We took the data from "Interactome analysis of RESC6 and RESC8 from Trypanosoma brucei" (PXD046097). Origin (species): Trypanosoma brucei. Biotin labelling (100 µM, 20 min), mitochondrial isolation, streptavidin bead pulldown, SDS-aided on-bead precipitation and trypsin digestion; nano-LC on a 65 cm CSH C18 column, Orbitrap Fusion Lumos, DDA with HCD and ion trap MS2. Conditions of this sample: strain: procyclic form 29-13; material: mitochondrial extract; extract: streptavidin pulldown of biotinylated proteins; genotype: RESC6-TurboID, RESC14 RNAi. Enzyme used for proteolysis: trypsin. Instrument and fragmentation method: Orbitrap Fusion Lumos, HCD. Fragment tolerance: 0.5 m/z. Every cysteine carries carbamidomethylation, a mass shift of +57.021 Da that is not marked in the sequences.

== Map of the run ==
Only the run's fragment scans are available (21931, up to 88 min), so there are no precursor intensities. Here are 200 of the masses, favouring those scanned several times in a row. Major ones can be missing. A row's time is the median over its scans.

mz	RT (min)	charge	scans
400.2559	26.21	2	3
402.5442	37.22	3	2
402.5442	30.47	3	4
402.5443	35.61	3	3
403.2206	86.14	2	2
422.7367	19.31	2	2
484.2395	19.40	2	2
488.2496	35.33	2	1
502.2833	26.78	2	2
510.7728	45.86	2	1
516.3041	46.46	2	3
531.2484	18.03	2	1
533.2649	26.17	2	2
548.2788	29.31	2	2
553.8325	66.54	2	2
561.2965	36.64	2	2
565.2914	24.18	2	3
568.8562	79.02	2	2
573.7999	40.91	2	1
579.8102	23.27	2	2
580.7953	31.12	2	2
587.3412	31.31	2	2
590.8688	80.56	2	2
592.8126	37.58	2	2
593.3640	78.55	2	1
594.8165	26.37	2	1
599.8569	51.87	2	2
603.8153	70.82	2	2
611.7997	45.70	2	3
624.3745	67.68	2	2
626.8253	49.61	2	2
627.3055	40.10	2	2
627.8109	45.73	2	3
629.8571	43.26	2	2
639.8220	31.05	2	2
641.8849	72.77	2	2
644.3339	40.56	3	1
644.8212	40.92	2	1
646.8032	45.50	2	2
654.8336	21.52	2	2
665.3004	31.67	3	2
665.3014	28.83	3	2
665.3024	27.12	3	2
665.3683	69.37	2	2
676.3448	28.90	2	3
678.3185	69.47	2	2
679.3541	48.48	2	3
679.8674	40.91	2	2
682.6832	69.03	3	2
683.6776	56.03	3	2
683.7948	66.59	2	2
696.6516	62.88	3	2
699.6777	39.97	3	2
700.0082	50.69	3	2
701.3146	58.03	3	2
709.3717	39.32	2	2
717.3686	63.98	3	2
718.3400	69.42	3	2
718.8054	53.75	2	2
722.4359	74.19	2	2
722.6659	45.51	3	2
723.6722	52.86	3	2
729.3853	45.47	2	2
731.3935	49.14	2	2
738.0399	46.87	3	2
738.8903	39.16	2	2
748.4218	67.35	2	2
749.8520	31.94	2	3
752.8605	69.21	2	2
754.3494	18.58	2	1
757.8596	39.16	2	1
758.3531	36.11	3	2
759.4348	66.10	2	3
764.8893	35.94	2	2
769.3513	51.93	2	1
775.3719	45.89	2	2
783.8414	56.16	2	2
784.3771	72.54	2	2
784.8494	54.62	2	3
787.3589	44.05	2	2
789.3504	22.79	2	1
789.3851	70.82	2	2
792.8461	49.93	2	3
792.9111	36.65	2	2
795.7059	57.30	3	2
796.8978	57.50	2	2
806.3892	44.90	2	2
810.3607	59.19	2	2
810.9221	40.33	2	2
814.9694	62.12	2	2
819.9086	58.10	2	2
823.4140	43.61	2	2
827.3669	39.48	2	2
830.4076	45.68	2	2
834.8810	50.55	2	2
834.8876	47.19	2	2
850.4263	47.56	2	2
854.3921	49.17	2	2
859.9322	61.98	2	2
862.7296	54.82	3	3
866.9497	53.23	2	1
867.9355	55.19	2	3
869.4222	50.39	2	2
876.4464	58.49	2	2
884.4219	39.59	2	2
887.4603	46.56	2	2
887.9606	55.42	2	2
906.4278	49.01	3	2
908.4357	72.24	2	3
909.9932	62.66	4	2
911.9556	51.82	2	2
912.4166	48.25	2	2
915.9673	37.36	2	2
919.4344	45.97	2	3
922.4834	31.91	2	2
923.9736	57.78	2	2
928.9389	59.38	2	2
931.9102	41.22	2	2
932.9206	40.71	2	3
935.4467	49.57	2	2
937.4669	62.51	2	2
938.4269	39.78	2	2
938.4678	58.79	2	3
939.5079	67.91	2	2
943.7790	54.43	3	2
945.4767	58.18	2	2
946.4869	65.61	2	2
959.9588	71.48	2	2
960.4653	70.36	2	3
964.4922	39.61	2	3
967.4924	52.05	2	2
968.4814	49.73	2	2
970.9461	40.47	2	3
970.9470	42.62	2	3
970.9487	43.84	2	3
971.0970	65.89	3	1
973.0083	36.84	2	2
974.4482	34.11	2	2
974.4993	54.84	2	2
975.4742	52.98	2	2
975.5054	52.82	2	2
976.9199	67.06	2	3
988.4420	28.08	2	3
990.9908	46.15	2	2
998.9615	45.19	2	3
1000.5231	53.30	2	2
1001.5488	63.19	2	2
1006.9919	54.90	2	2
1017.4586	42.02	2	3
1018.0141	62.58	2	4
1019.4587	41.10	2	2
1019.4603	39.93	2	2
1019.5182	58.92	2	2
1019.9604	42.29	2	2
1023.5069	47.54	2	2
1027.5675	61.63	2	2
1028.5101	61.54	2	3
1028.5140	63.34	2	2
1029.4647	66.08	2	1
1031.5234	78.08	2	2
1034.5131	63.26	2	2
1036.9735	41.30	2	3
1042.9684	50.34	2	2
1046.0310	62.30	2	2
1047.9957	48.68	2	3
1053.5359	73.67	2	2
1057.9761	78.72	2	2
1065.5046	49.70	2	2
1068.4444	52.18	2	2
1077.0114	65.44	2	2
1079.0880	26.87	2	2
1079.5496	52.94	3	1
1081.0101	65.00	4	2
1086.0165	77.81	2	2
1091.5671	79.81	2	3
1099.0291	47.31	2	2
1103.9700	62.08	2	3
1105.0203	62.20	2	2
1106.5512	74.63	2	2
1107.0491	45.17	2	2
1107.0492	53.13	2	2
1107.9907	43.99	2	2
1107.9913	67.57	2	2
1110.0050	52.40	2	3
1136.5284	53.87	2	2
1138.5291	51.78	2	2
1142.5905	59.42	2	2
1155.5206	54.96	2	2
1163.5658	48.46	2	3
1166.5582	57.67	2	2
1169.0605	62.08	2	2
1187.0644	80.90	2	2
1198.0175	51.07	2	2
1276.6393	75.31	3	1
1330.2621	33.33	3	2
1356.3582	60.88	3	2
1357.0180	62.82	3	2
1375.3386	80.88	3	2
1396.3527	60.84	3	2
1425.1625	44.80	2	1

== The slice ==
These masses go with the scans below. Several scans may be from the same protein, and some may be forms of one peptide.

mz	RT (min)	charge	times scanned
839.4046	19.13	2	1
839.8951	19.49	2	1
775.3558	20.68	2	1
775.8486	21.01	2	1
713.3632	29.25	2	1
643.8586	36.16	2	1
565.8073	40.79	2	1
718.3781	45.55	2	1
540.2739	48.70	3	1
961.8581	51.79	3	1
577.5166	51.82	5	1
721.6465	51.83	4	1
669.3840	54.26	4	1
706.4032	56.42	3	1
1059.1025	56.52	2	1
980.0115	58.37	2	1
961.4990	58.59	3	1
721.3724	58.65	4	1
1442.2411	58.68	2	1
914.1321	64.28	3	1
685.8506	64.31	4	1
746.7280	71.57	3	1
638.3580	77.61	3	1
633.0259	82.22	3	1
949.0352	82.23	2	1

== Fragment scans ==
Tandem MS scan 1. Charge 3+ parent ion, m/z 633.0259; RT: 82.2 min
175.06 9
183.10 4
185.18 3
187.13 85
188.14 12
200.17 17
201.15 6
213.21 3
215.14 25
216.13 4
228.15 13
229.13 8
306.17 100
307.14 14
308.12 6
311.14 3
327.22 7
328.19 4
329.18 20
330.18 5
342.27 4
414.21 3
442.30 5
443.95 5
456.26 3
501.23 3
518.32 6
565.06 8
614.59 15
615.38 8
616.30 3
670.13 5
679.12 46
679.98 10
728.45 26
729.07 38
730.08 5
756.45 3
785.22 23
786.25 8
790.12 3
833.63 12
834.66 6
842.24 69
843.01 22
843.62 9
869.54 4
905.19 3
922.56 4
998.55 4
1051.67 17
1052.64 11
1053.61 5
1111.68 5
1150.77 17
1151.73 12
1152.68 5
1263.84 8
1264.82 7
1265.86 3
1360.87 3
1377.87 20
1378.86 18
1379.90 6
Top candidate: TLNLVEVLELVRPDMR, secure, 99%
Protein: Uncharacterized protein (Tb06.28P18.1040, Q585M2)
Assignments: {"y1+": 175.06, "y2+": 306.17, "y4+": 518.32, "y7++": 443.95, "y9++": 565.06, "y10++": 614.59, "y11++": 679.12, "y12++": 728.45, "y13++": 785.22, "y14++": 842.24, "b2+": 215.14, "b3+": 329.18, "b4+": 442.30, "y4-NH3+": 501.23, "y6-NH3+": 756.45, "y7-NH3+": 869.54, "y8-NH3+": 998.55, "b3-H2O+": 311.14, "a2+": 187.13}

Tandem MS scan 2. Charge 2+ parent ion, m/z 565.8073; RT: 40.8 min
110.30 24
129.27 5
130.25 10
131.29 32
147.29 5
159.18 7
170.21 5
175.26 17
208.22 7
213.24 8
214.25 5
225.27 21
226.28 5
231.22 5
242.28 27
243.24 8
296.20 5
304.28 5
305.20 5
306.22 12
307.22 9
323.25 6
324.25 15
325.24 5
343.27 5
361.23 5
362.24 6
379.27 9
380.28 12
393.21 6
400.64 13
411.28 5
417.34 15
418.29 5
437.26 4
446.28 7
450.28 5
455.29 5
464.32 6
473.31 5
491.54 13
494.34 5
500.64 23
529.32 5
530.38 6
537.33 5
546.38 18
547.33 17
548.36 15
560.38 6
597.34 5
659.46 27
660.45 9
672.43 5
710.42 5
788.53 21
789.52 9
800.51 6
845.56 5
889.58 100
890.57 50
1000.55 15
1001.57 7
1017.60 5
Top candidate: LQTELELER, secure, 99%
Protein: Uncharacterized protein (Tb06.28P18.1040, Q585M2)
Assignments: {"y1+": 175.26, "y2+": 304.28, "y3+": 417.34, "y4+": 546.38, "y5+": 659.46, "y6+": 788.53, "y7+": 889.58, "y8+": 1017.60, "b2+": 242.28, "b3+": 343.27, "y4-NH3+": 529.32, "y8-NH3+": 1000.55, "b2-NH3+": 225.27, "b4-NH3+": 455.29, "y3+ M+1": 418.29, "y5+ M+1": 660.45, "y6+ M+1": 789.52, "y7+ M+1": 890.57, "y8-NH3+ M+1": 1001.57}

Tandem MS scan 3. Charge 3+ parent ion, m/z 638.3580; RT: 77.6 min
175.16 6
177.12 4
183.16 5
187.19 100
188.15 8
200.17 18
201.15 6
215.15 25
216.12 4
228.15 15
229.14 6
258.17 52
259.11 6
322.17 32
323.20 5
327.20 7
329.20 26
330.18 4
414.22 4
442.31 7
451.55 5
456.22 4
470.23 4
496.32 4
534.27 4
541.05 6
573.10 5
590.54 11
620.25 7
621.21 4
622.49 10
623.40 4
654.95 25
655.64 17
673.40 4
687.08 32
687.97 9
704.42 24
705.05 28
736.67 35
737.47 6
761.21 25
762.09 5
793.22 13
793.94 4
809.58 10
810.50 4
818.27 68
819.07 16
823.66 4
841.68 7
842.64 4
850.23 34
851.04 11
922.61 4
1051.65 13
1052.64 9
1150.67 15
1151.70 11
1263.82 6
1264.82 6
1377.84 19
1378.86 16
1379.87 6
Relative to scan 1, this peptide measures about 16.00 Da heavier. The peaks in common include scan 1's b2+, b3+, b4+ and y1+. Shifted by that mass, divided by the ion's charge: scan 1's y2+ to 322.17, y4+ to 534.27, y9++ to 573.10, y10++ to 622.49, y11++ to 687.08.
Top candidate: TLNLVEVLELVRPDM[+15.9949]R, secure, 99%
Protein: Uncharacterized protein (Tb06.28P18.1040, Q585M2)
Assignments: {"y1+": 175.16, "y2+": 322.17, "y4+": 534.27, "y9++": 573.10, "y10++": 622.49, "y11++": 687.08, "y12++": 736.67, "y13++": 793.22, "y14++": 850.23, "b2+": 215.15, "b3+": 329.20, "b4+": 442.31, "y5-NH3+": 673.40, "a2+": 187.19}

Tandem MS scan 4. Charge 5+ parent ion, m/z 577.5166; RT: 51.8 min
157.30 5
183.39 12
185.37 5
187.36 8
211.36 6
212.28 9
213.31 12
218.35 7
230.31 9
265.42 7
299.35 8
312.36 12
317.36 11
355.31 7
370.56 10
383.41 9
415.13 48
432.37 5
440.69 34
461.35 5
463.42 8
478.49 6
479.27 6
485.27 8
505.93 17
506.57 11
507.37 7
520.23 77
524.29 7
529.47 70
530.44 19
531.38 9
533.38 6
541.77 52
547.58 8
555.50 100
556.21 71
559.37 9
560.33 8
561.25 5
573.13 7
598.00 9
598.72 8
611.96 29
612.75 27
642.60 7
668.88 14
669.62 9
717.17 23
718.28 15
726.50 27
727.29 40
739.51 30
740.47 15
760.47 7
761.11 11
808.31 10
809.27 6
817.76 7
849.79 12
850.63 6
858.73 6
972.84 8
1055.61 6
Top candidate: RRPPHLAPLALNDYTLDNSPIPDVAK, secure, 99%
Protein: Uncharacterized protein (Tb06.28P18.1040, Q585M2)
Assignments: {"y2+": 218.35, "y3+": 317.36, "y4+": 432.37, "y5+": 529.47, "y5++": 265.42, "y6+": 642.60, "y7+": 739.51, "y10+": 1055.61, "y13++": 717.17, "b2++": 157.30, "b7++": 415.13, "b8++": 463.42, "b9++": 520.23, "b10++": 555.50, "b11++": 611.96, "b12++": 668.88, "b13++": 726.50, "b14++": 808.31, "b15++": 858.73, "b17++": 972.84, "y3-H2O+": 299.35, "b15-H2O++": 849.79, "y7++ or b6-H2O++": 370.56, "y5+ M+1": 530.44, "y7+ M+1": 740.47}

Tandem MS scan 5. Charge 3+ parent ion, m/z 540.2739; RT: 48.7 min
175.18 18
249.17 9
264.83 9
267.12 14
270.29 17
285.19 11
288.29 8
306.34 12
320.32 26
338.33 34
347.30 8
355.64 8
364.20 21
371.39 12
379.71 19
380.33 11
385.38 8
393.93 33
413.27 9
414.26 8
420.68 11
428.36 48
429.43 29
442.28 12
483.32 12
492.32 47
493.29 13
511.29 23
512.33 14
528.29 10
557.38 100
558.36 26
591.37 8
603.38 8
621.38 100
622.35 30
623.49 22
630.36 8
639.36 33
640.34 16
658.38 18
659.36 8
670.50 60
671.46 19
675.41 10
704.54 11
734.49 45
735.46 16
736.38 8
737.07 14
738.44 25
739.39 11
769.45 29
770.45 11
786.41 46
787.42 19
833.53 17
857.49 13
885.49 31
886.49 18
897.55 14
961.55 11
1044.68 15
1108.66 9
Top candidate: FPEHFQVIEGM[+15.9949]IR, secure, 99%
Protein: Uncharacterized protein (Tb06.28P18.1040, Q585M2)
Assignments: {"y1+": 175.18, "y2+": 288.29, "y4+": 492.32, "y5+": 621.38, "y6+": 734.49, "y7+": 833.53, "y8+": 961.55, "y9+": 1108.66, "b4+": 511.29, "b5+": 658.38, "b6+": 786.41, "b6++": 393.93, "b7+": 885.49, "y2-H2O+": 270.29, "y5-H2O+": 603.38, "a4+": 483.32, "a5+": 630.36, "y5+ M+1": 622.35, "b5+ M+1": 659.36, "y6+ M+1": 735.46, "b6+ M+1": 787.42, "b7+ M+1": 886.49}

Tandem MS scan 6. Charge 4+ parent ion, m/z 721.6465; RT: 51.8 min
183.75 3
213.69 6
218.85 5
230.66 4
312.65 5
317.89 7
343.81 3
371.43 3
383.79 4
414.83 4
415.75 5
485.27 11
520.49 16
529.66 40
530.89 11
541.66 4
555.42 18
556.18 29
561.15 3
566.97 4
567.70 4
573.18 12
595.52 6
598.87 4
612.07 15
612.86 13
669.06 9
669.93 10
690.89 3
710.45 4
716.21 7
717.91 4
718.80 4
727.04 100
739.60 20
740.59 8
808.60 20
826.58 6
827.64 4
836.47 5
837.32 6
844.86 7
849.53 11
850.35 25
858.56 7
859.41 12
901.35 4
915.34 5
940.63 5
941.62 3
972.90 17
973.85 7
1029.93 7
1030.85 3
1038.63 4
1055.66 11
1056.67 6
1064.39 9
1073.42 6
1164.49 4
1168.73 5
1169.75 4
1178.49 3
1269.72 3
Same neutral mass as scan 4, in a different charge state and at about the same time. Recurring here: that scan's b10++, b11++, b12++, b15++, b17++, y5+, y7+ and y10+.
Top candidate: RRPPHLAPLALNDYTLDNSPIPDVAK, secure, 99%
Protein: Uncharacterized protein (Tb06.28P18.1040, Q585M2)
Assignments: {"y5+": 529.66, "y7+": 739.60, "y8+": 826.58, "y9+": 940.63, "y10+": 1055.66, "y11+": 1168.73, "y12+": 1269.72, "b7++": 414.83, "b10++": 555.42, "b11++": 612.07, "b12++": 669.06, "b15++": 858.56, "b17++": 972.90, "b18++": 1029.93, "b19++": 1073.42, "b21++": 1178.49, "b15-H2O++": 849.53, "y20++ or b19-H2O++": 1064.39, "y8+ M+1": 827.64, "y9+ M+1": 941.62, "y10+ M+1": 1056.67, "y11+ M+1": 1169.75}

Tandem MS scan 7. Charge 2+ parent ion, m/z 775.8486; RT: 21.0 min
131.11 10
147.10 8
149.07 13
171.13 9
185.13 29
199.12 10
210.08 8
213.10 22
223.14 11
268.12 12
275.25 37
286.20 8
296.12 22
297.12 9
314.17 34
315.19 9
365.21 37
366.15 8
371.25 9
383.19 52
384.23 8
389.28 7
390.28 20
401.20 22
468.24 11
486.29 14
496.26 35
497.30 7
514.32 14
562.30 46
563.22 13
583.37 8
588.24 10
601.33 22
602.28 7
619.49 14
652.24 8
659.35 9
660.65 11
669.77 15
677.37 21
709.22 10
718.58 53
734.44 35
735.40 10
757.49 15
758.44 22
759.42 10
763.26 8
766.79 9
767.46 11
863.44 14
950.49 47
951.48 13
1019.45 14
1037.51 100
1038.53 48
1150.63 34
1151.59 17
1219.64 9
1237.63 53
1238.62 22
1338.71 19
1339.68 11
Top candidate: DPTSLSSEGN[+0.9840]GDDKK, probable, 95%
Protein: Uncharacterized protein (Tb06.28P18.1040, Q585M2)
Assignments: {"y1+": 147.10, "y2+": 275.25, "y3+": 390.28, "y5+": 562.30, "y6+": 677.37, "y7+": 734.44, "y8+": 863.44, "y9+": 950.49, "y10+": 1037.51, "y11+": 1150.63, "y12+": 1237.63, "y12++": 619.49, "y13+": 1338.71, "y13++": 669.77, "y14++": 718.58, "b2+": 213.10, "b3+": 314.17, "b4+": 401.20, "b5+": 514.32, "b6+": 601.33, "y6-H2O+": 659.35, "y10-H2O+": 1019.45, "y12-H2O+": 1219.64, "b3-H2O+": 296.12, "b4-H2O+": 383.19, "b5-H2O+": 496.26, "b6-H2O+": 583.37, "a2+": 185.13, "a3+": 286.20, "a5+": 486.29, "precursor-H2O++": 766.79, "b4-H2O+ M+1": 384.23, "y5+ M+1": 563.22, "b6+ M+1": 602.28, "y7+ M+1": 735.40, "y9+ M+1": 951.48, "y10+ M+1": 1038.53, "y11+ M+1": 1151.59, "y12+ M+1": 1238.62, "y13+ M+1": 1339.68}

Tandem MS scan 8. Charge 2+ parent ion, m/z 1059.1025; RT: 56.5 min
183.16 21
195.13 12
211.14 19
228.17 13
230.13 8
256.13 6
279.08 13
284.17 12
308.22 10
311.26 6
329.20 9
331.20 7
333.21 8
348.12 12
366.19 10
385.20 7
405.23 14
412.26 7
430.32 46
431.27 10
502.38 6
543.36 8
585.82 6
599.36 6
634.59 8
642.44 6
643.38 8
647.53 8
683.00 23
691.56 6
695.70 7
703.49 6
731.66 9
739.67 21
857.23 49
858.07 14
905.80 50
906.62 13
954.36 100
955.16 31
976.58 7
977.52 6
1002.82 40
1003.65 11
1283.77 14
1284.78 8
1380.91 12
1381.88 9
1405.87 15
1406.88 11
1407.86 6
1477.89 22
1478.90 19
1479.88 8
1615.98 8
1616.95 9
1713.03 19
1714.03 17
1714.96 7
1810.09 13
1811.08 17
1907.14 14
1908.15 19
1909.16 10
Top candidate: LPPPPPLPGAVASTHAALPWK, secure, 99%
Protein: Uncharacterized protein (Tb06.28P18.1040, Q585M2)
Assignments: {"y2+": 333.21, "y3+": 430.32, "y4+": 543.36, "y14+": 1405.87, "y14++": 703.49, "y16+": 1615.98, "y17+": 1713.03, "y17++": 857.23, "y18+": 1810.09, "y18++": 905.80, "y19+": 1907.14, "y19++": 954.36, "y20++": 1002.82, "b2+": 211.14, "b3+": 308.22, "b4+": 405.23, "b5+": 502.38, "b6+": 599.36, "y3-H2O+": 412.26, "a2+": 183.16, "y3+ M+1": 431.27, "y14+ M+1": 1406.88, "y16+ M+1": 1616.95, "y17+ M+1": 1714.03, "y18+ M+1": 1811.08, "y19+ M+1": 1908.15}

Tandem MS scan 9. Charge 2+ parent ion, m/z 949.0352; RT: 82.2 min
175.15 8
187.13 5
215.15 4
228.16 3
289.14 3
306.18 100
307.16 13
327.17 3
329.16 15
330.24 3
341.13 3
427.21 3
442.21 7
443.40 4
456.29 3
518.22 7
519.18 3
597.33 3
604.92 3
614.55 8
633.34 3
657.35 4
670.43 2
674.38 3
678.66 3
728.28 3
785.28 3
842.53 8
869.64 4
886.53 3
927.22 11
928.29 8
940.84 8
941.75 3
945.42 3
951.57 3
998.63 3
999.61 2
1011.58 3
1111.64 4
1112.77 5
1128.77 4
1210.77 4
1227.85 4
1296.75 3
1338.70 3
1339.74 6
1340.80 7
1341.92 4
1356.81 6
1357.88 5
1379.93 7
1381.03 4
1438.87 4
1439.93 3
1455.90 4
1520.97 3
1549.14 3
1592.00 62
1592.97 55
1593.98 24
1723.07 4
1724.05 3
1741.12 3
The same neutral mass as scan 1, in a different charge state and at about the same time. Shared peaks include that scan's b2+, b3+, b4+, y1+, y2+, y4+ and y10++.
Top candidate: TLNLVEVLELVRPDMR, secure, 99%
Protein: Uncharacterized protein (Tb06.28P18.1040, Q585M2)
Assignments: {"y1+": 175.15, "y2+": 306.18, "y4+": 518.22, "y5+": 674.38, "y7+": 886.53, "y9+": 1128.77, "y10+": 1227.85, "y10++": 614.55, "y11+": 1356.81, "y12+": 1455.90, "b2+": 215.15, "b3+": 329.16, "b4+": 442.21, "b6+": 670.43, "b9+": 1011.58, "b12+": 1379.93, "b14+": 1592.00, "b15+": 1723.07, "y2-NH3+": 289.14, "y5-NH3+": 657.35, "y8-NH3+": 998.63, "y9-NH3+": 1111.64, "y10-NH3+": 1210.77, "y11-H2O+": 1338.70, "y11-NH3+": 1339.74, "y12-NH3+": 1438.87, "a2+": 187.13, "y4+ M+1": 519.18, "y8-NH3+ M+1": 999.61, "y11+ M+1": 1357.88, "b12+ M+1": 1381.03, "y12-NH3+ M+1": 1439.93, "b14+ M+1": 1592.97, "b15+ M+1": 1724.05}

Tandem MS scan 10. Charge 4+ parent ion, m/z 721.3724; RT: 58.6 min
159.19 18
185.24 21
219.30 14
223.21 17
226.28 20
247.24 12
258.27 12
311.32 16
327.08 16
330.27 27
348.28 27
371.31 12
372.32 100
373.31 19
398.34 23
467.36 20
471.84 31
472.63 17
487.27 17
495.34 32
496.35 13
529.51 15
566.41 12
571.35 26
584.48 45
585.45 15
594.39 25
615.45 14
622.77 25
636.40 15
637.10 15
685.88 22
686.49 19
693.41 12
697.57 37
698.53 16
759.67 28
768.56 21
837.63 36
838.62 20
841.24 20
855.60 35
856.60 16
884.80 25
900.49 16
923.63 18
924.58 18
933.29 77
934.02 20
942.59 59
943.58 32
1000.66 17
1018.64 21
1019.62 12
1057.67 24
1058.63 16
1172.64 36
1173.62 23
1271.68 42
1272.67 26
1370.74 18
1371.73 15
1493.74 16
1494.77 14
Top candidate: KVVAWLASYPSYFVVDDPTEKDPQK, secure, 99%
Protein: Uncharacterized protein (Tb06.28P18.1040, Q585M2)
Assignments: {"y3+": 372.32, "y4+": 487.27, "y5+": 615.45, "y8+": 942.59, "y8++": 471.84, "y9+": 1057.67, "y9++": 529.51, "y10+": 1172.64, "y11+": 1271.68, "y11++": 636.40, "y12+": 1370.74, "y12++": 685.88, "y13++": 759.67, "y14++": 841.24, "y15++": 884.80, "y16++": 933.29, "b4+": 398.34, "b5+": 584.48, "b6+": 697.57, "b7+": 768.56, "b8+": 855.60, "b9+": 1018.64, "y2-NH3+": 258.27, "b5-H2O+": 566.41, "b8-H2O+": 837.63, "b9-H2O+": 1000.66, "W immonium": 159.19, "y3+ M+1": 373.31, "b5+ M+1": 585.45, "b6+ M+1": 698.53, "b8-H2O+ M+1": 838.62, "b8+ M+1": 856.60, "y8+ M+1": 943.58, "y9+ M+1": 1058.63, "y10+ M+1": 1173.62, "y11+ M+1": 1272.67, "y12+ M+1": 1371.73}

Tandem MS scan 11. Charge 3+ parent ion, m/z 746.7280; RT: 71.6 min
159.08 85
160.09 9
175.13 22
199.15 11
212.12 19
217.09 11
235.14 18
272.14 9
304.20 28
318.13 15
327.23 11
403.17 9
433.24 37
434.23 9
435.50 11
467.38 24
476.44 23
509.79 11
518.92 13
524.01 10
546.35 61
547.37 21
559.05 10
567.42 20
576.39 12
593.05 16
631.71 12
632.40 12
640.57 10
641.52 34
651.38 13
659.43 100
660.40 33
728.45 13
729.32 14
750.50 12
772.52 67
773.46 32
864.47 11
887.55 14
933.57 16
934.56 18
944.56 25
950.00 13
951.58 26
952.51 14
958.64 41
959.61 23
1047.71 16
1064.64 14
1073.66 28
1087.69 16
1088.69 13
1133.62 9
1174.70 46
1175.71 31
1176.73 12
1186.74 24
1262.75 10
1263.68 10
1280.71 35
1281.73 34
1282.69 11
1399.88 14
Top candidate: M[+15.9949]GLPHVVNSLSEWLILEER, secure, 99%
Protein: Uncharacterized protein (Tb06.28P18.1040, Q585M2)
Assignments: {"y1+": 175.13, "y2+": 304.20, "y3+": 433.24, "y4+": 546.35, "y5+": 659.43, "y6+": 772.52, "y7+": 958.64, "y8+": 1087.69, "y9+": 1174.70, "b3+": 318.13, "b6+": 651.38, "b7+": 750.50, "b8+": 864.47, "b9+": 951.58, "b9++": 476.44, "b10+": 1064.64, "b11++": 576.39, "b12+": 1280.71, "b9-H2O++": 467.38, "b10-H2O++": 524.01, "b11-H2O+": 1133.62, "b11-H2O++": 567.42, "b12-NH3+": 1263.68, "W immonium": 159.08, "y3+ M+1": 434.23, "y4+ M+1": 547.37, "y5+ M+1": 660.40, "y6+ M+1": 773.46, "b9+ M+1": 952.51, "y7+ M+1": 959.61, "y8+ M+1": 1088.69, "y9+ M+1": 1175.71, "b12+ M+1": 1281.73}

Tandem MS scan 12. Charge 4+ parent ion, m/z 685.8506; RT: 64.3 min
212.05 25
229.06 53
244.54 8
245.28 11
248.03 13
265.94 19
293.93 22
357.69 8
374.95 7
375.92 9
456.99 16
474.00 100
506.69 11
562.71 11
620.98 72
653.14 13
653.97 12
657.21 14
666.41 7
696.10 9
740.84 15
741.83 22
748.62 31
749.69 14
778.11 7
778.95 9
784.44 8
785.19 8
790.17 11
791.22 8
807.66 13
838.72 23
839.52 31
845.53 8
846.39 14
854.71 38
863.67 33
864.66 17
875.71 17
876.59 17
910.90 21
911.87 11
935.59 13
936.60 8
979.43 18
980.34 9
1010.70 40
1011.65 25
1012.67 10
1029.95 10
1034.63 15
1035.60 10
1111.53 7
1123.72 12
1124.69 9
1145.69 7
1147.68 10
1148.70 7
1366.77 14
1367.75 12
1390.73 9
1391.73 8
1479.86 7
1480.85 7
Top candidate: VQYEYTHIQVINELFDKFPSNR, secure, 99%
Protein: Uncharacterized protein (Tb06.28P18.1040, Q585M2)
Assignments: {"y6+": 748.62, "y6++": 374.95, "y7+": 863.67, "y8+": 1010.70, "y9+": 1123.72, "y9++": 562.71, "y11+": 1366.77, "y12+": 1479.86, "y12++": 740.84, "y13++": 790.17, "y15++": 910.90, "y16++": 979.43, "y17++": 1029.95, "y18++": 1111.53, "y20+++": 838.72, "b6+": 784.44, "b8+": 1034.63, "b5-NH3+": 666.41, "b9-NH3+": 1145.69, "y6+ M+1": 749.69, "y7+ M+1": 864.66, "y8+ M+1": 1011.65, "b8+ M+1": 1035.60, "y9+ M+1": 1124.69, "y11+ M+1": 1367.75, "y12+ M+1": 1480.85}

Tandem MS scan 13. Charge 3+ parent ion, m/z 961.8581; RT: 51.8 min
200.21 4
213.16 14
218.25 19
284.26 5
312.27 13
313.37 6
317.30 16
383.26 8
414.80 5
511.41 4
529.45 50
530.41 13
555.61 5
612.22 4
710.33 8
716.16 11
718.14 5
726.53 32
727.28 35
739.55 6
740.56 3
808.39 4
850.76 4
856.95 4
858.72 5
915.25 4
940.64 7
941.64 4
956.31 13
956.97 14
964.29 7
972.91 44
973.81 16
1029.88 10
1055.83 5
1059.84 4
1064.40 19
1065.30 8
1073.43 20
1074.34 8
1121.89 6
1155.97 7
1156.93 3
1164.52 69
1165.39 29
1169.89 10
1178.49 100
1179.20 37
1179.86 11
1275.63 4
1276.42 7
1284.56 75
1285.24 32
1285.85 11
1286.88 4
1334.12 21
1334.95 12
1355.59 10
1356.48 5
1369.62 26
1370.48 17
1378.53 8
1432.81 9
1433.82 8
The same neutral mass as scan 6, at another charge and at about the same time. Recurring here: that scan's b11++, b15++, b17++, b18++, b19++, b21++, y5+ and y9+.
Top candidate: RRPPHLAPLALNDYTLDNSPIPDVAK, secure, 99%
Protein: Uncharacterized protein (Tb06.28P18.1040, Q585M2)
Assignments: {"y2+": 218.25, "y3+": 317.30, "y5+": 529.45, "y9+": 940.64, "y13+": 1432.81, "b7++": 414.80, "b10++": 555.61, "b11++": 612.22, "b13++": 726.53, "b15++": 858.72, "b17++": 972.91, "b18++": 1029.88, "b19++": 1073.43, "b19+++": 716.16, "b20++": 1121.89, "b21++": 1178.49, "b23++": 1284.56, "b24++": 1334.12, "b25++": 1369.62, "y2-H2O+": 200.21, "y5-H2O+": 511.41, "y20++ or b19-H2O++": 1064.40, "precursor-H2O+++": 956.31, "y5+ M+1": 530.41, "y9+ M+1": 941.64, "y13+ M+1": 1433.82}

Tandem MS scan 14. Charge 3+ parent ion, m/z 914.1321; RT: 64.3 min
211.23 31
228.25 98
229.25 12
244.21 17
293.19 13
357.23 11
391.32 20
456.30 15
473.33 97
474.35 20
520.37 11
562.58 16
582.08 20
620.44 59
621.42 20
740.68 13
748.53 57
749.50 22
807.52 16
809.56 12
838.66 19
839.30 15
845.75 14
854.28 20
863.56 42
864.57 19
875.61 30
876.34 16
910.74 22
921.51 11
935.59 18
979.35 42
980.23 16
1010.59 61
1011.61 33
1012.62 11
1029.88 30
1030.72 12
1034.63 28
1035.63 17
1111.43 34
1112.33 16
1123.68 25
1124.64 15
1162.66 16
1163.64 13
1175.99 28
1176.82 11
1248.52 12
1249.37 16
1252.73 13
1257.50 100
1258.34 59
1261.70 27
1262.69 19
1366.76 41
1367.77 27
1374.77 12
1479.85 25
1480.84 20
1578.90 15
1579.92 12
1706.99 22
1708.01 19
Same neutral mass as scan 12, in a different charge state and at about the same time. Recurring here: scan 12's y11+, y12+, y12++, y15++, y16++, y17++, y18++ and y20+++.
Top candidate: VQYEYTHIQVINELFDKFPSNR, secure, 99%
Protein: Uncharacterized protein (Tb06.28P18.1040, Q585M2)
Assignments: {"y4+": 473.33, "y5+": 620.44, "y6+": 748.53, "y7+": 863.56, "y8+": 1010.59, "y9+": 1123.68, "y9++": 562.58, "y10+": 1252.73, "y11+": 1366.76, "y12+": 1479.85, "y12++": 740.68, "y13+": 1578.90, "y14+": 1706.99, "y14++": 854.28, "y15++": 910.74, "y16++": 979.35, "y17++": 1029.88, "y18++": 1111.43, "y19++": 1175.99, "y20++": 1257.50, "y20+++": 838.66, "b2+": 228.25, "b3+": 391.32, "b4+": 520.37, "b7+": 921.51, "b8+": 1034.63, "b9+": 1162.66, "b9++": 582.08, "b10+": 1261.70, "b11+": 1374.77, "b13++": 809.56, "b2-NH3+": 211.23, "y4-NH3+ or y11+++": 456.30, "y4+ M+1": 474.35, "y5+ M+1": 621.42, "y6+ M+1": 749.50, "y7+ M+1": 864.57, "y8+ M+1": 1011.61, "b8+ M+1": 1035.63, "y9+ M+1": 1124.64, "b9+ M+1": 1163.64, "b10+ M+1": 1262.69, "y11+ M+1": 1367.77, "y12+ M+1": 1480.84, "y13+ M+1": 1579.92, "y14+ M+1": 1708.01}

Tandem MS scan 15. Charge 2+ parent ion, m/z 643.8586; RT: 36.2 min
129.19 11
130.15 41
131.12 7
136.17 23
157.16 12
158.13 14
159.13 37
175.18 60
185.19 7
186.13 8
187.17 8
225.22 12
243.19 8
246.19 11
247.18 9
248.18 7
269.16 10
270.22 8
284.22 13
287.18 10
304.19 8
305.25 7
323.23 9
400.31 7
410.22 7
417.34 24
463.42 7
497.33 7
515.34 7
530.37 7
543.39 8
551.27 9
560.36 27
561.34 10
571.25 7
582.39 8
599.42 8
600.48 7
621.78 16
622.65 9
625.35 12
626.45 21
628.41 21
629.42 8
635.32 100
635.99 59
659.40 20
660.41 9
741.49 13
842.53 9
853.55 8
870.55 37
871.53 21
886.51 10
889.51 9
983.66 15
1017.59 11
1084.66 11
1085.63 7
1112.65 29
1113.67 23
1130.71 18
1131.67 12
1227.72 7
Compared with scan 2, this peptide measures about 156.10 Da heavier. Recurring here: scan 2's y1+, y2+, y3+, y5+, y7+ and y8+.
Top candidate: RLQTELELER, secure, 99%
Protein: Uncharacterized protein (Tb06.28P18.1040, Q585M2)
Assignments: {"y1+": 175.18, "y2+": 304.19, "y3+": 417.34, "y5+": 659.40, "y7+": 889.51, "y8+": 1017.59, "y9+": 1130.71, "b2+": 270.22, "b5+": 628.41, "b6+": 741.49, "b7+": 870.55, "b8+": 983.66, "b9+": 1112.65, "y1-H2O+": 157.16, "y1-NH3+": 158.13, "y2-NH3+": 287.18, "y3-NH3+": 400.31, "b7-NH3+": 853.55, "a1+": 129.19, "a7+": 842.53, "a9+": 1084.66, "precursor-H2O++": 635.32, "b5+ M+1": 629.42, "y5+ M+1": 660.41, "y9+ M+1": 1131.67}

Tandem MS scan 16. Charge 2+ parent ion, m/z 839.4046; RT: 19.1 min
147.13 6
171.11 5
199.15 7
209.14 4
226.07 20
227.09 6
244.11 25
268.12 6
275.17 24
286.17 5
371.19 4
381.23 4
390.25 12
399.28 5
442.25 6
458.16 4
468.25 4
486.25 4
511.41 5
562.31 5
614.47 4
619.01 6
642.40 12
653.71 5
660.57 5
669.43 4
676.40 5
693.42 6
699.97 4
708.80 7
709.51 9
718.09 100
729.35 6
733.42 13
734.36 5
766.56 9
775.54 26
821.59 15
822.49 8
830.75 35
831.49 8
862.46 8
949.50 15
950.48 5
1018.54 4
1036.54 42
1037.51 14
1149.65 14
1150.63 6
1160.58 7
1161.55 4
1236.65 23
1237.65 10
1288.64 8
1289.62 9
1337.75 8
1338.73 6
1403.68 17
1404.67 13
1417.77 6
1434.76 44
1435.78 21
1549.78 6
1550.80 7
Relative to scan 7, the neutral mass is about 127.11 Da heavier. Shared peaks include that scan's y1+, y2+, y3+, y5+, y12++, y13++ and y14++.
Top candidate: KDPTSLSSEGNGDDKK, secure, 99%
Protein: Uncharacterized protein (Tb06.28P18.1040, Q585M2)
Assignments: {"y1+": 147.13, "y2+": 275.17, "y3+": 390.25, "y5+": 562.31, "y6+": 676.40, "y7+": 733.42, "y8+": 862.46, "y9+": 949.50, "y10+": 1036.54, "y11+": 1149.65, "y12+": 1236.65, "y12++": 619.01, "y13+": 1337.75, "y13++": 669.43, "y14+": 1434.76, "y14++": 718.09, "y15+": 1549.78, "y15++": 775.54, "b2+": 244.11, "b4+": 442.25, "b6+": 642.40, "b7+": 729.35, "b13+": 1288.64, "b14+": 1403.68, "y10-H2O+": 1018.54, "y14-NH3+": 1417.77, "b2-H2O+": 226.07, "b5-H2O+": 511.41, "a6+": 614.47, "b15++ or y15-H2O++": 766.56, "precursor-H2O++": 830.75, "y7+ M+1": 734.36, "y9+ M+1": 950.48, "y10+ M+1": 1037.51, "y11+ M+1": 1150.63, "y12+ M+1": 1237.65, "y13+ M+1": 1338.73, "b14+ M+1": 1404.67, "y14+ M+1": 1435.78, "y15+ M+1": 1550.80}

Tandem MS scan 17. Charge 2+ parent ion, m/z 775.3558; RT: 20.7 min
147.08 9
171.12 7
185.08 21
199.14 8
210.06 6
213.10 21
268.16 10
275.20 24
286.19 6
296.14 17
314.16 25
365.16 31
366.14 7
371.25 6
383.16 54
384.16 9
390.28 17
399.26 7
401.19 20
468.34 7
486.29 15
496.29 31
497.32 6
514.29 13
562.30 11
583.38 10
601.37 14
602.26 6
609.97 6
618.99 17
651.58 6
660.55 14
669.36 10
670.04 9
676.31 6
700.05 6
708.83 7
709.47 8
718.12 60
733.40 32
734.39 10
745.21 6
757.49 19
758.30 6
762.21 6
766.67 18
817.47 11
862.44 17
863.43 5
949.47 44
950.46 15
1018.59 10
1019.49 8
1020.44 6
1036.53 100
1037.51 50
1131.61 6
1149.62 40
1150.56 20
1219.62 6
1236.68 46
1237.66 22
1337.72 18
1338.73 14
Compared with scan 7, the neutral mass is about 0.99 Da lighter. The peaks in common include that scan's b5+, b6+, y1+, y2+, y3+, y5+, y13++ and y14++.
Top candidate: DPTSLSSEGNGDDKK, secure, 99%
Protein: Uncharacterized protein (Tb06.28P18.1040, Q585M2)
Assignments: {"y1+": 147.08, "y2+": 275.20, "y3+": 390.28, "y5+": 562.30, "y6+": 676.31, "y7+": 733.40, "y8+": 862.44, "y9+": 949.47, "y10+": 1036.53, "y11+": 1149.62, "y12+": 1236.68, "y12++": 618.99, "y13+": 1337.72, "y13++": 669.36, "y14++": 718.12, "b2+": 213.10, "b3+": 314.16, "b4+": 401.19, "b5+": 514.29, "b6+": 601.37, "b8+": 817.47, "y10-H2O+": 1018.59, "y11-H2O+": 1131.61, "y12-NH3+": 1219.62, "y12-H2O++": 609.97, "y13-H2O++": 660.55, "y14-H2O++": 708.83, "b3-H2O+": 296.14, "b4-H2O+": 383.16, "b5-H2O+": 496.29, "b6-H2O+": 583.38, "a2+": 185.08, "a3+": 286.19, "a5+": 486.29, "precursor-H2O++": 766.67, "b4-H2O+ M+1": 384.16, "b5-H2O+ M+1": 497.32, "b6+ M+1": 602.26, "y7+ M+1": 734.39, "y8+ M+1": 863.43, "y9+ M+1": 950.46, "y10+ M+1": 1037.51, "y11+ M+1": 1150.56, "y12+ M+1": 1237.66, "y13+ M+1": 1338.73}

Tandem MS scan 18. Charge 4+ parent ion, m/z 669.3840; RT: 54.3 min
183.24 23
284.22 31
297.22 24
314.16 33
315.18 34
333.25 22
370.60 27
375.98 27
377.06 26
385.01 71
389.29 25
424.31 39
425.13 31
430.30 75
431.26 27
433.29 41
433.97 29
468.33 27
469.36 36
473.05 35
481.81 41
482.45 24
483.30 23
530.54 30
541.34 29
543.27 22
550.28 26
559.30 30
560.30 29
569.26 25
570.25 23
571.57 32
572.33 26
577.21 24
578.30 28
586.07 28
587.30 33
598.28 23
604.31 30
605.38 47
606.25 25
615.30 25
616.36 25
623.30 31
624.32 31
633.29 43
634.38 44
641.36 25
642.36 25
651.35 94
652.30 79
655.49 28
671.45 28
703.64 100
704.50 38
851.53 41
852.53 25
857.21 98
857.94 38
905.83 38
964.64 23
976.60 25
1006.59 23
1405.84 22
Relative to scan 8, the neutral mass is about 557.32 Da heavier. Shared peaks include scan 8's y2+, y4+, y14+, y14++, y17++ and y18++.
Top candidate: LGSATKLPPPPPLPGAVASTHAALPWK, probable, 90%
Protein: Uncharacterized protein (Tb06.28P18.1040, Q585M2)
Assignments: {"y2+": 333.25, "y4+": 543.27, "y14+": 1405.84, "y14++": 703.64, "y14+++": 469.36, "y17++": 857.21, "y18++": 905.83, "y18+++": 604.31, "b7+": 671.45, "b8++": 385.01, "b9++": 433.29, "b10++": 481.81, "b11++": 530.54, "y2-H2O+": 315.18, "y3+ or b5+": 430.30, "b6-NH3+ or y10++": 541.34}

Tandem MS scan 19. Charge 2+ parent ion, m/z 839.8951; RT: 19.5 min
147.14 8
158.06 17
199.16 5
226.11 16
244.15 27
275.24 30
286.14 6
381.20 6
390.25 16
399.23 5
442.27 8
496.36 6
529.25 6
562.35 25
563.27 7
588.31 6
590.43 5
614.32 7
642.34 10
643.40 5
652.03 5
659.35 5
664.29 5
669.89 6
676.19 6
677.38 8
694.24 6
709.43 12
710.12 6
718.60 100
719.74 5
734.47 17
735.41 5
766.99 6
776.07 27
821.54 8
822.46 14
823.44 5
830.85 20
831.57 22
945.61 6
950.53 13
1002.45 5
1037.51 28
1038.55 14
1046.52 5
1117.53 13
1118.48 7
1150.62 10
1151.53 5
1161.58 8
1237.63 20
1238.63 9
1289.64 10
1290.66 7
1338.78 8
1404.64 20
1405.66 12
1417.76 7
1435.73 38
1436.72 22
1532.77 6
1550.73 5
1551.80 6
Against scan 16, this peptide measures about 0.98 Da heavier. Shared peaks include scan 16's b2+, b4+, b6+, y1+, y2+, y3+, y5+ and y13++.
Top candidate: KDPTSLSSEGN[+0.9840]GDDKK, secure, 98%
Protein: Uncharacterized protein (Tb06.28P18.1040, Q585M2)
Assignments: {"y1+": 147.14, "y2+": 275.24, "y3+": 390.25, "y5+": 562.35, "y6+": 677.38, "y7+": 734.47, "y9+": 950.53, "y10+": 1037.51, "y11+": 1150.62, "y12+": 1237.63, "y13+": 1338.78, "y13++": 669.89, "y14+": 1435.73, "y14++": 718.60, "y15+": 1550.73, "y15++": 776.07, "b2+": 244.15, "b4+": 442.27, "b5+": 529.25, "b6+": 642.34, "b9+": 945.61, "b10+": 1002.45, "b11+": 1117.53, "b13+": 1289.64, "b14+": 1404.64, "y6-H2O+": 659.35, "y14-H2O+": 1417.76, "y14-H2O++": 709.43, "b2-H2O+": 226.11, "a6+": 614.32, "precursor-H2O++": 830.85, "y5+ M+1": 563.27, "b6+ M+1": 643.40, "y7+ M+1": 735.41, "y10+ M+1": 1038.55, "b11+ M+1": 1118.48, "y11+ M+1": 1151.53, "y12+ M+1": 1238.63, "b13+ M+1": 1290.66, "b14+ M+1": 1405.66, "y14+ M+1": 1436.72, "y15+ M+1": 1551.80}

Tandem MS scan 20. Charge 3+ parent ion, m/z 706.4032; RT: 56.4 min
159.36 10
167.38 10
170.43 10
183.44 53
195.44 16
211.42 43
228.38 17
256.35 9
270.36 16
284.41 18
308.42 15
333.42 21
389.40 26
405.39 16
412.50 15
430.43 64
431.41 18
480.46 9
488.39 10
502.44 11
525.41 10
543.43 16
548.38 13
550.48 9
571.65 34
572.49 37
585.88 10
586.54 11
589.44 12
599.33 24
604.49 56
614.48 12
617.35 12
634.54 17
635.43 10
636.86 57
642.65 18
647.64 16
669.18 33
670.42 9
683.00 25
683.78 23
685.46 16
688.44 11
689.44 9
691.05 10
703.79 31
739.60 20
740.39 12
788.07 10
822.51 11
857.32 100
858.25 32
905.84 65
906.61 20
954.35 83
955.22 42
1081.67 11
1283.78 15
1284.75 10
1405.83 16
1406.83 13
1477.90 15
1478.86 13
Same neutral mass as scan 8, at another charge and at about the same time. The peaks in common include that scan's y2+, y3+, y4+, y14+, y14++, y17++, y18++ and y19++.
Top candidate: LPPPPPLPGAVASTHAALPWK, secure, 99%
Protein: Uncharacterized protein (Tb06.28P18.1040, Q585M2)
Assignments: {"y2+": 333.42, "y2++": 167.38, "y3+": 430.43, "y4+": 543.43, "y5+": 614.48, "y6+": 685.46, "y7+": 822.51, "y10+": 1081.67, "y14+": 1405.83, "y14++": 703.79, "y17++": 857.32, "y18++": 905.84, "y18+++": 604.49, "y19++": 954.35, "y20+++": 669.18, "b2+": 211.42, "b3+": 308.42, "b4+": 405.39, "b5+": 502.44, "b6+": 599.33, "b17++": 788.07, "y4-H2O+": 525.41, "a2+": 183.44, "W immonium": 159.36, "y3+ M+1": 431.41, "y14+ M+1": 1406.83}

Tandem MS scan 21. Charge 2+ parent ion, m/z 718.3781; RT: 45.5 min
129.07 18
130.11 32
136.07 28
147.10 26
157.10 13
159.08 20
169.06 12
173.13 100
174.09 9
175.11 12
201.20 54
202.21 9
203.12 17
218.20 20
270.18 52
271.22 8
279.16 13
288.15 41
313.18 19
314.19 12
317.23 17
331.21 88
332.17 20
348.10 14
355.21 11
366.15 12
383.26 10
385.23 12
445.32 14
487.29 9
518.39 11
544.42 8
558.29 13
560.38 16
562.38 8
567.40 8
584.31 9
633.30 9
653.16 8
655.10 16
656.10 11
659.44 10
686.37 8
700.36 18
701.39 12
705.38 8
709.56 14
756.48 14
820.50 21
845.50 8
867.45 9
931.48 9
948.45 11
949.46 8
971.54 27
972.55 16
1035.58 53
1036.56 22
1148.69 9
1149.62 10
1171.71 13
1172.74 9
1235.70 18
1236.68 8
Top candidate: SLSLSQDM[+15.9949]LQVAK, secure, 99%
Protein: Uncharacterized protein (Tb06.28P18.1040, Q585M2)
Assignments: {"y1+": 147.10, "y2+": 218.20, "y3+": 317.23, "y4+": 445.32, "y5+": 558.29, "y6+": 705.38, "y7+": 820.50, "y8+": 948.45, "y9+": 1035.58, "y9++": 518.39, "y10+": 1148.69, "y11+": 1235.70, "b2+": 201.20, "b3+": 288.15, "y1-H2O+": 129.07, "y1-NH3+": 130.11, "y8-NH3+": 931.48, "b3-H2O+": 270.18, "b4-H2O+": 383.26, "a2+": 173.13, "precursor-H2O++": 709.56, "y8+ M+1": 949.46, "y9+ M+1": 1036.56, "y11+ M+1": 1236.68}

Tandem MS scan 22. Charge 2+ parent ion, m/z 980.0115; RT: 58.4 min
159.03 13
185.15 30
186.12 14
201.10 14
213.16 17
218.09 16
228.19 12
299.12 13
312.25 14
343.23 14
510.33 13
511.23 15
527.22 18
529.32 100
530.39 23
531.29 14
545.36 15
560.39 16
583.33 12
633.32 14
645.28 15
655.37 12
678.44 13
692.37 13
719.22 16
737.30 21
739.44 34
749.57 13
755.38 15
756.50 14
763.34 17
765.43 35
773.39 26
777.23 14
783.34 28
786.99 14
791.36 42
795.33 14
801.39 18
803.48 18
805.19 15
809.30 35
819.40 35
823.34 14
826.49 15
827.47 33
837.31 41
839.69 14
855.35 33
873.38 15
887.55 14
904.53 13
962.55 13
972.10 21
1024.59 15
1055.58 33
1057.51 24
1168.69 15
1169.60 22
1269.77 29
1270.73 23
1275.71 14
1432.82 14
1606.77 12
Relative to scan 4, this peptide measures about 924.54 Da lighter. Recurring here: that scan's y2+, y5+, y7+ and y10+.
Top candidate: LALNDYTLDNSPIPDVAK, secure, 99%
Protein: Uncharacterized protein (Tb06.28P18.1040, Q585M2)
Assignments: {"y2+": 218.09, "y5+": 529.32, "y7+": 739.44, "y8+": 826.49, "y10+": 1055.58, "y11+": 1168.69, "y12+": 1269.77, "y13+": 1432.82, "b2+": 185.15, "b5+": 527.22, "b7+": 791.36, "b8+": 904.53, "y2-NH3+": 201.10, "y5-H2O+": 511.23, "y14-H2O++": 765.43, "b5-NH3+": 510.33, "b7-H2O+": 773.39, "b8-NH3+": 887.55, "a7+": 763.34, "y5+ M+1": 530.39, "y12+ M+1": 1270.73}

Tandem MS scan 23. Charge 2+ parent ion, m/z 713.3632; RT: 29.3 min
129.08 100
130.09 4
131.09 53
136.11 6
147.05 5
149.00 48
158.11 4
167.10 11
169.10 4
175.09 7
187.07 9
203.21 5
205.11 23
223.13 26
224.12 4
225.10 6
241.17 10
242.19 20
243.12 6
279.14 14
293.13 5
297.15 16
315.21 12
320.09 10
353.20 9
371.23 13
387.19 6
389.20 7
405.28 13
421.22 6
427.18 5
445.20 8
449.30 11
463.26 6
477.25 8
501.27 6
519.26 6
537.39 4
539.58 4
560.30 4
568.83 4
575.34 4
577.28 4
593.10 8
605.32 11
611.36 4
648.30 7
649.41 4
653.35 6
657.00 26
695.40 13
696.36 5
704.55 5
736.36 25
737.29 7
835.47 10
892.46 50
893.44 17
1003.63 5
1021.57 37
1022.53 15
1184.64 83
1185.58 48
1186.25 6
Top candidate: LKYEGVMQSQSR, secure, 99%
Protein: Uncharacterized protein (Tb06.28P18.1040, Q585M2)
Assignments: {"y1+": 175.09, "y4+": 477.25, "y5+": 605.32, "y6+": 736.36, "y7+": 835.47, "y8+": 892.46, "y9+": 1021.57, "y10+": 1184.64, "y10++": 593.10, "y11++": 657.00, "b2+": 242.19, "b3+": 405.28, "y1-NH3+": 158.11, "y9-H2O+": 1003.63, "b2-NH3+": 225.10, "b3-H2O+": 387.19, "precursor-H2O++": 704.55, "Y immonium": 136.11, "y6+ M+1": 737.29, "y8+ M+1": 893.44, "y9+ M+1": 1022.53, "y10+ M+1": 1185.58}

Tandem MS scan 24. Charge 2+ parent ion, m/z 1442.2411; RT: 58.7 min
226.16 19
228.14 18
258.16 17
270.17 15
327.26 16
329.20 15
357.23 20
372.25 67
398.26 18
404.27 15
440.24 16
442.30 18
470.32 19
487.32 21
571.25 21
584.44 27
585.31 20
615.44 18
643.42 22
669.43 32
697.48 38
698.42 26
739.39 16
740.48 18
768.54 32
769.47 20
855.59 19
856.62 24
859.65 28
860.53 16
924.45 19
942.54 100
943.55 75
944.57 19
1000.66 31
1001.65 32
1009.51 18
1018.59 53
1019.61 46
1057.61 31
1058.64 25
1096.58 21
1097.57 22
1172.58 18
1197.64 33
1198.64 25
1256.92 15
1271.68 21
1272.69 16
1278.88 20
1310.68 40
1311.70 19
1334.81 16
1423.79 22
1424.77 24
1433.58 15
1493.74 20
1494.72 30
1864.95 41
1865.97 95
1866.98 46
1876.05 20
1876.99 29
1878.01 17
Top candidate: KVVAWLASYPSYFVVDDPTEKDPQK via the M+1 peak, secure, 99%
Protein: Uncharacterized protein (Tb06.28P18.1040, Q585M2)
Assignments: {"y3+": 372.25, "y4+": 487.32, "y5+": 615.44, "y8+": 942.54, "y9+": 1057.61, "y10+": 1172.58, "y11+": 1271.68, "y16+": 1864.95, "y22++": 1278.88, "b2+": 228.14, "b3+": 327.26, "b4+": 398.26, "b5+": 584.44, "b6+": 697.48, "b7+": 768.54, "b8+": 855.59, "b9+": 1018.59, "y2-NH3+": 258.16, "y4-NH3+": 470.32, "b9-H2O+": 1000.66, "b9-NH3+": 1001.65, "b10-H2O+": 1097.57, "a6+": 669.43, "a7+": 740.48, "b7+ M+1": 769.47, "y8+ M+1": 943.55, "y9+ M+1": 1058.64, "y11+ M+1": 1272.69}

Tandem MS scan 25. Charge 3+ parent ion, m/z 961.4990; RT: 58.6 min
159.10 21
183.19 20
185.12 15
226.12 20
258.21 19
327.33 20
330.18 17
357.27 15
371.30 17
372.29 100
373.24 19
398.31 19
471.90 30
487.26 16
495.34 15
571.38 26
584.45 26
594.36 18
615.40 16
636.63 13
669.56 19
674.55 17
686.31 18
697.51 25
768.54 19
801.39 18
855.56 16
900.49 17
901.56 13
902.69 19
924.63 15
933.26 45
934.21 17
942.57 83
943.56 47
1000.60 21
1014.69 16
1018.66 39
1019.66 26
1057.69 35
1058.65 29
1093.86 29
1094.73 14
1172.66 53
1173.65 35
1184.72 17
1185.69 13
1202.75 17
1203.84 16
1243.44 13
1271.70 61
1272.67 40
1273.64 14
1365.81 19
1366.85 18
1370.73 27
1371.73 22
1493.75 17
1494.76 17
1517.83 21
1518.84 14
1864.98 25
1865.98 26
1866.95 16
The same neutral mass as scan 10, in a different charge state and at about the same time. Recurring here: that scan's y8++, y9+, y10+, y11+, y11++, y12+, y12++ and y16++.
Top candidate: KVVAWLASYPSYFVVDDPTEKDPQK, secure, 99%
Protein: Uncharacterized protein (Tb06.28P18.1040, Q585M2)
Assignments: {"y3+": 372.29, "y4+": 487.26, "y5+": 615.40, "y8+": 942.57, "y8++": 471.90, "y9+": 1057.69, "y10+": 1172.66, "y11+": 1271.70, "y11++": 636.63, "y12+": 1370.73, "y12++": 686.31, "y13+": 1517.83, "y16+": 1864.98, "y16++": 933.26, "y17++": 1014.69, "y19++": 1093.86, "y21++": 1243.44, "b3+": 327.33, "b4+": 398.31, "b5+": 584.45, "b6+": 697.51, "b7+": 768.54, "b8+": 855.56, "b9+": 1018.66, "b11+": 1202.75, "b12+": 1365.81, "y2-NH3+": 258.21, "b9-H2O+": 1000.60, "b11-H2O+": 1184.72, "b12-H2O++": 674.55, "a6+": 669.56, "W immonium": 159.10, "y3+ M+1": 373.24, "y8+ M+1": 943.56, "y9+ M+1": 1058.65, "y10+ M+1": 1173.65, "b11+ M+1": 1203.84, "y11+ M+1": 1272.67, "b12+ M+1": 1366.85, "y12+ M+1": 1371.73, "y13+ M+1": 1518.84, "y16+ M+1": 1865.98}

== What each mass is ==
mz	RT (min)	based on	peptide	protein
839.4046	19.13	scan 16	KDPTSLSSEGNGDDKK	Uncharacterized protein (Q585M2)
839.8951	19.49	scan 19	KDPTSLSSEGN[+0.9840]GDDKK	Uncharacterized protein (Q585M2)
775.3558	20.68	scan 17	DPTSLSSEGNGDDKK	Uncharacterized protein (Q585M2)
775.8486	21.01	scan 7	DPTSLSSEGN[+0.9840]GDDKK	Uncharacterized protein (Q585M2)
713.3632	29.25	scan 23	LKYEGVMQSQSR	Uncharacterized protein (Q585M2)
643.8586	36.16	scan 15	RLQTELELER	Uncharacterized protein (Q585M2)
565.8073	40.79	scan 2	LQTELELER	Uncharacterized protein (Q585M2)
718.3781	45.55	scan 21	SLSLSQDM[+15.9949]LQVAK	Uncharacterized protein (Q585M2)
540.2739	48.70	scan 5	FPEHFQVIEGM[+15.9949]IR	Uncharacterized protein (Q585M2)
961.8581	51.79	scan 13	RRPPHLAPLALNDYTLDNSPIPDVAK	Uncharacterized protein (Q585M2)
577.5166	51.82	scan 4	RRPPHLAPLALNDYTLDNSPIPDVAK	Uncharacterized protein (Q585M2)
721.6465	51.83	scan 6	RRPPHLAPLALNDYTLDNSPIPDVAK	Uncharacterized protein (Q585M2)
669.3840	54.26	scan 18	LGSATKLPPPPPLPGAVASTHAALPWK	Uncharacterized protein (Q585M2)
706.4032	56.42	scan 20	LPPPPPLPGAVASTHAALPWK	Uncharacterized protein (Q585M2)
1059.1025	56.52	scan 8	LPPPPPLPGAVASTHAALPWK	Uncharacterized protein (Q585M2)
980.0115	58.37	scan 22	LALNDYTLDNSPIPDVAK	Uncharacterized protein (Q585M2)
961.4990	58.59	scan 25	KVVAWLASYPSYFVVDDPTEKDPQK	Uncharacterized protein (Q585M2)
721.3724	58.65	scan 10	KVVAWLASYPSYFVVDDPTEKDPQK	Uncharacterized protein (Q585M2)
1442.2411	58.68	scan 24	KVVAWLASYPSYFVVDDPTEKDPQK via the M+1 peak	Uncharacterized protein (Q585M2)
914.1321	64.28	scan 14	VQYEYTHIQVINELFDKFPSNR	Uncharacterized protein (Q585M2)
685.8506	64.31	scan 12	VQYEYTHIQVINELFDKFPSNR	Uncharacterized protein (Q585M2)
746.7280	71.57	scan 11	M[+15.9949]GLPHVVNSLSEWLILEER	Uncharacterized protein (Q585M2)
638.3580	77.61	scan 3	TLNLVEVLELVRPDM[+15.9949]R	Uncharacterized protein (Q585M2)
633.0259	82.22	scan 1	TLNLVEVLELVRPDMR	Uncharacterized protein (Q585M2)
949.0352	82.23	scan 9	TLNLVEVLELVRPDMR	Uncharacterized protein (Q585M2)

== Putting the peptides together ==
- Scans 1, 2, 3, 4, 5, 6, 7, 8, 9, 10, 11, 12, 13, 14, 15, 16, 17, 18, 19, 20, 21, 22, 23, 24 and 25: 15 peptides of Uncharacterized protein (Tb06.28P18.1040, Q585M2). These scans cover residues 41-67, 246-284, 333-345, 352-367, 398-435, 441-465, 512-530, 540-549 and 585-596 of its 602 residues.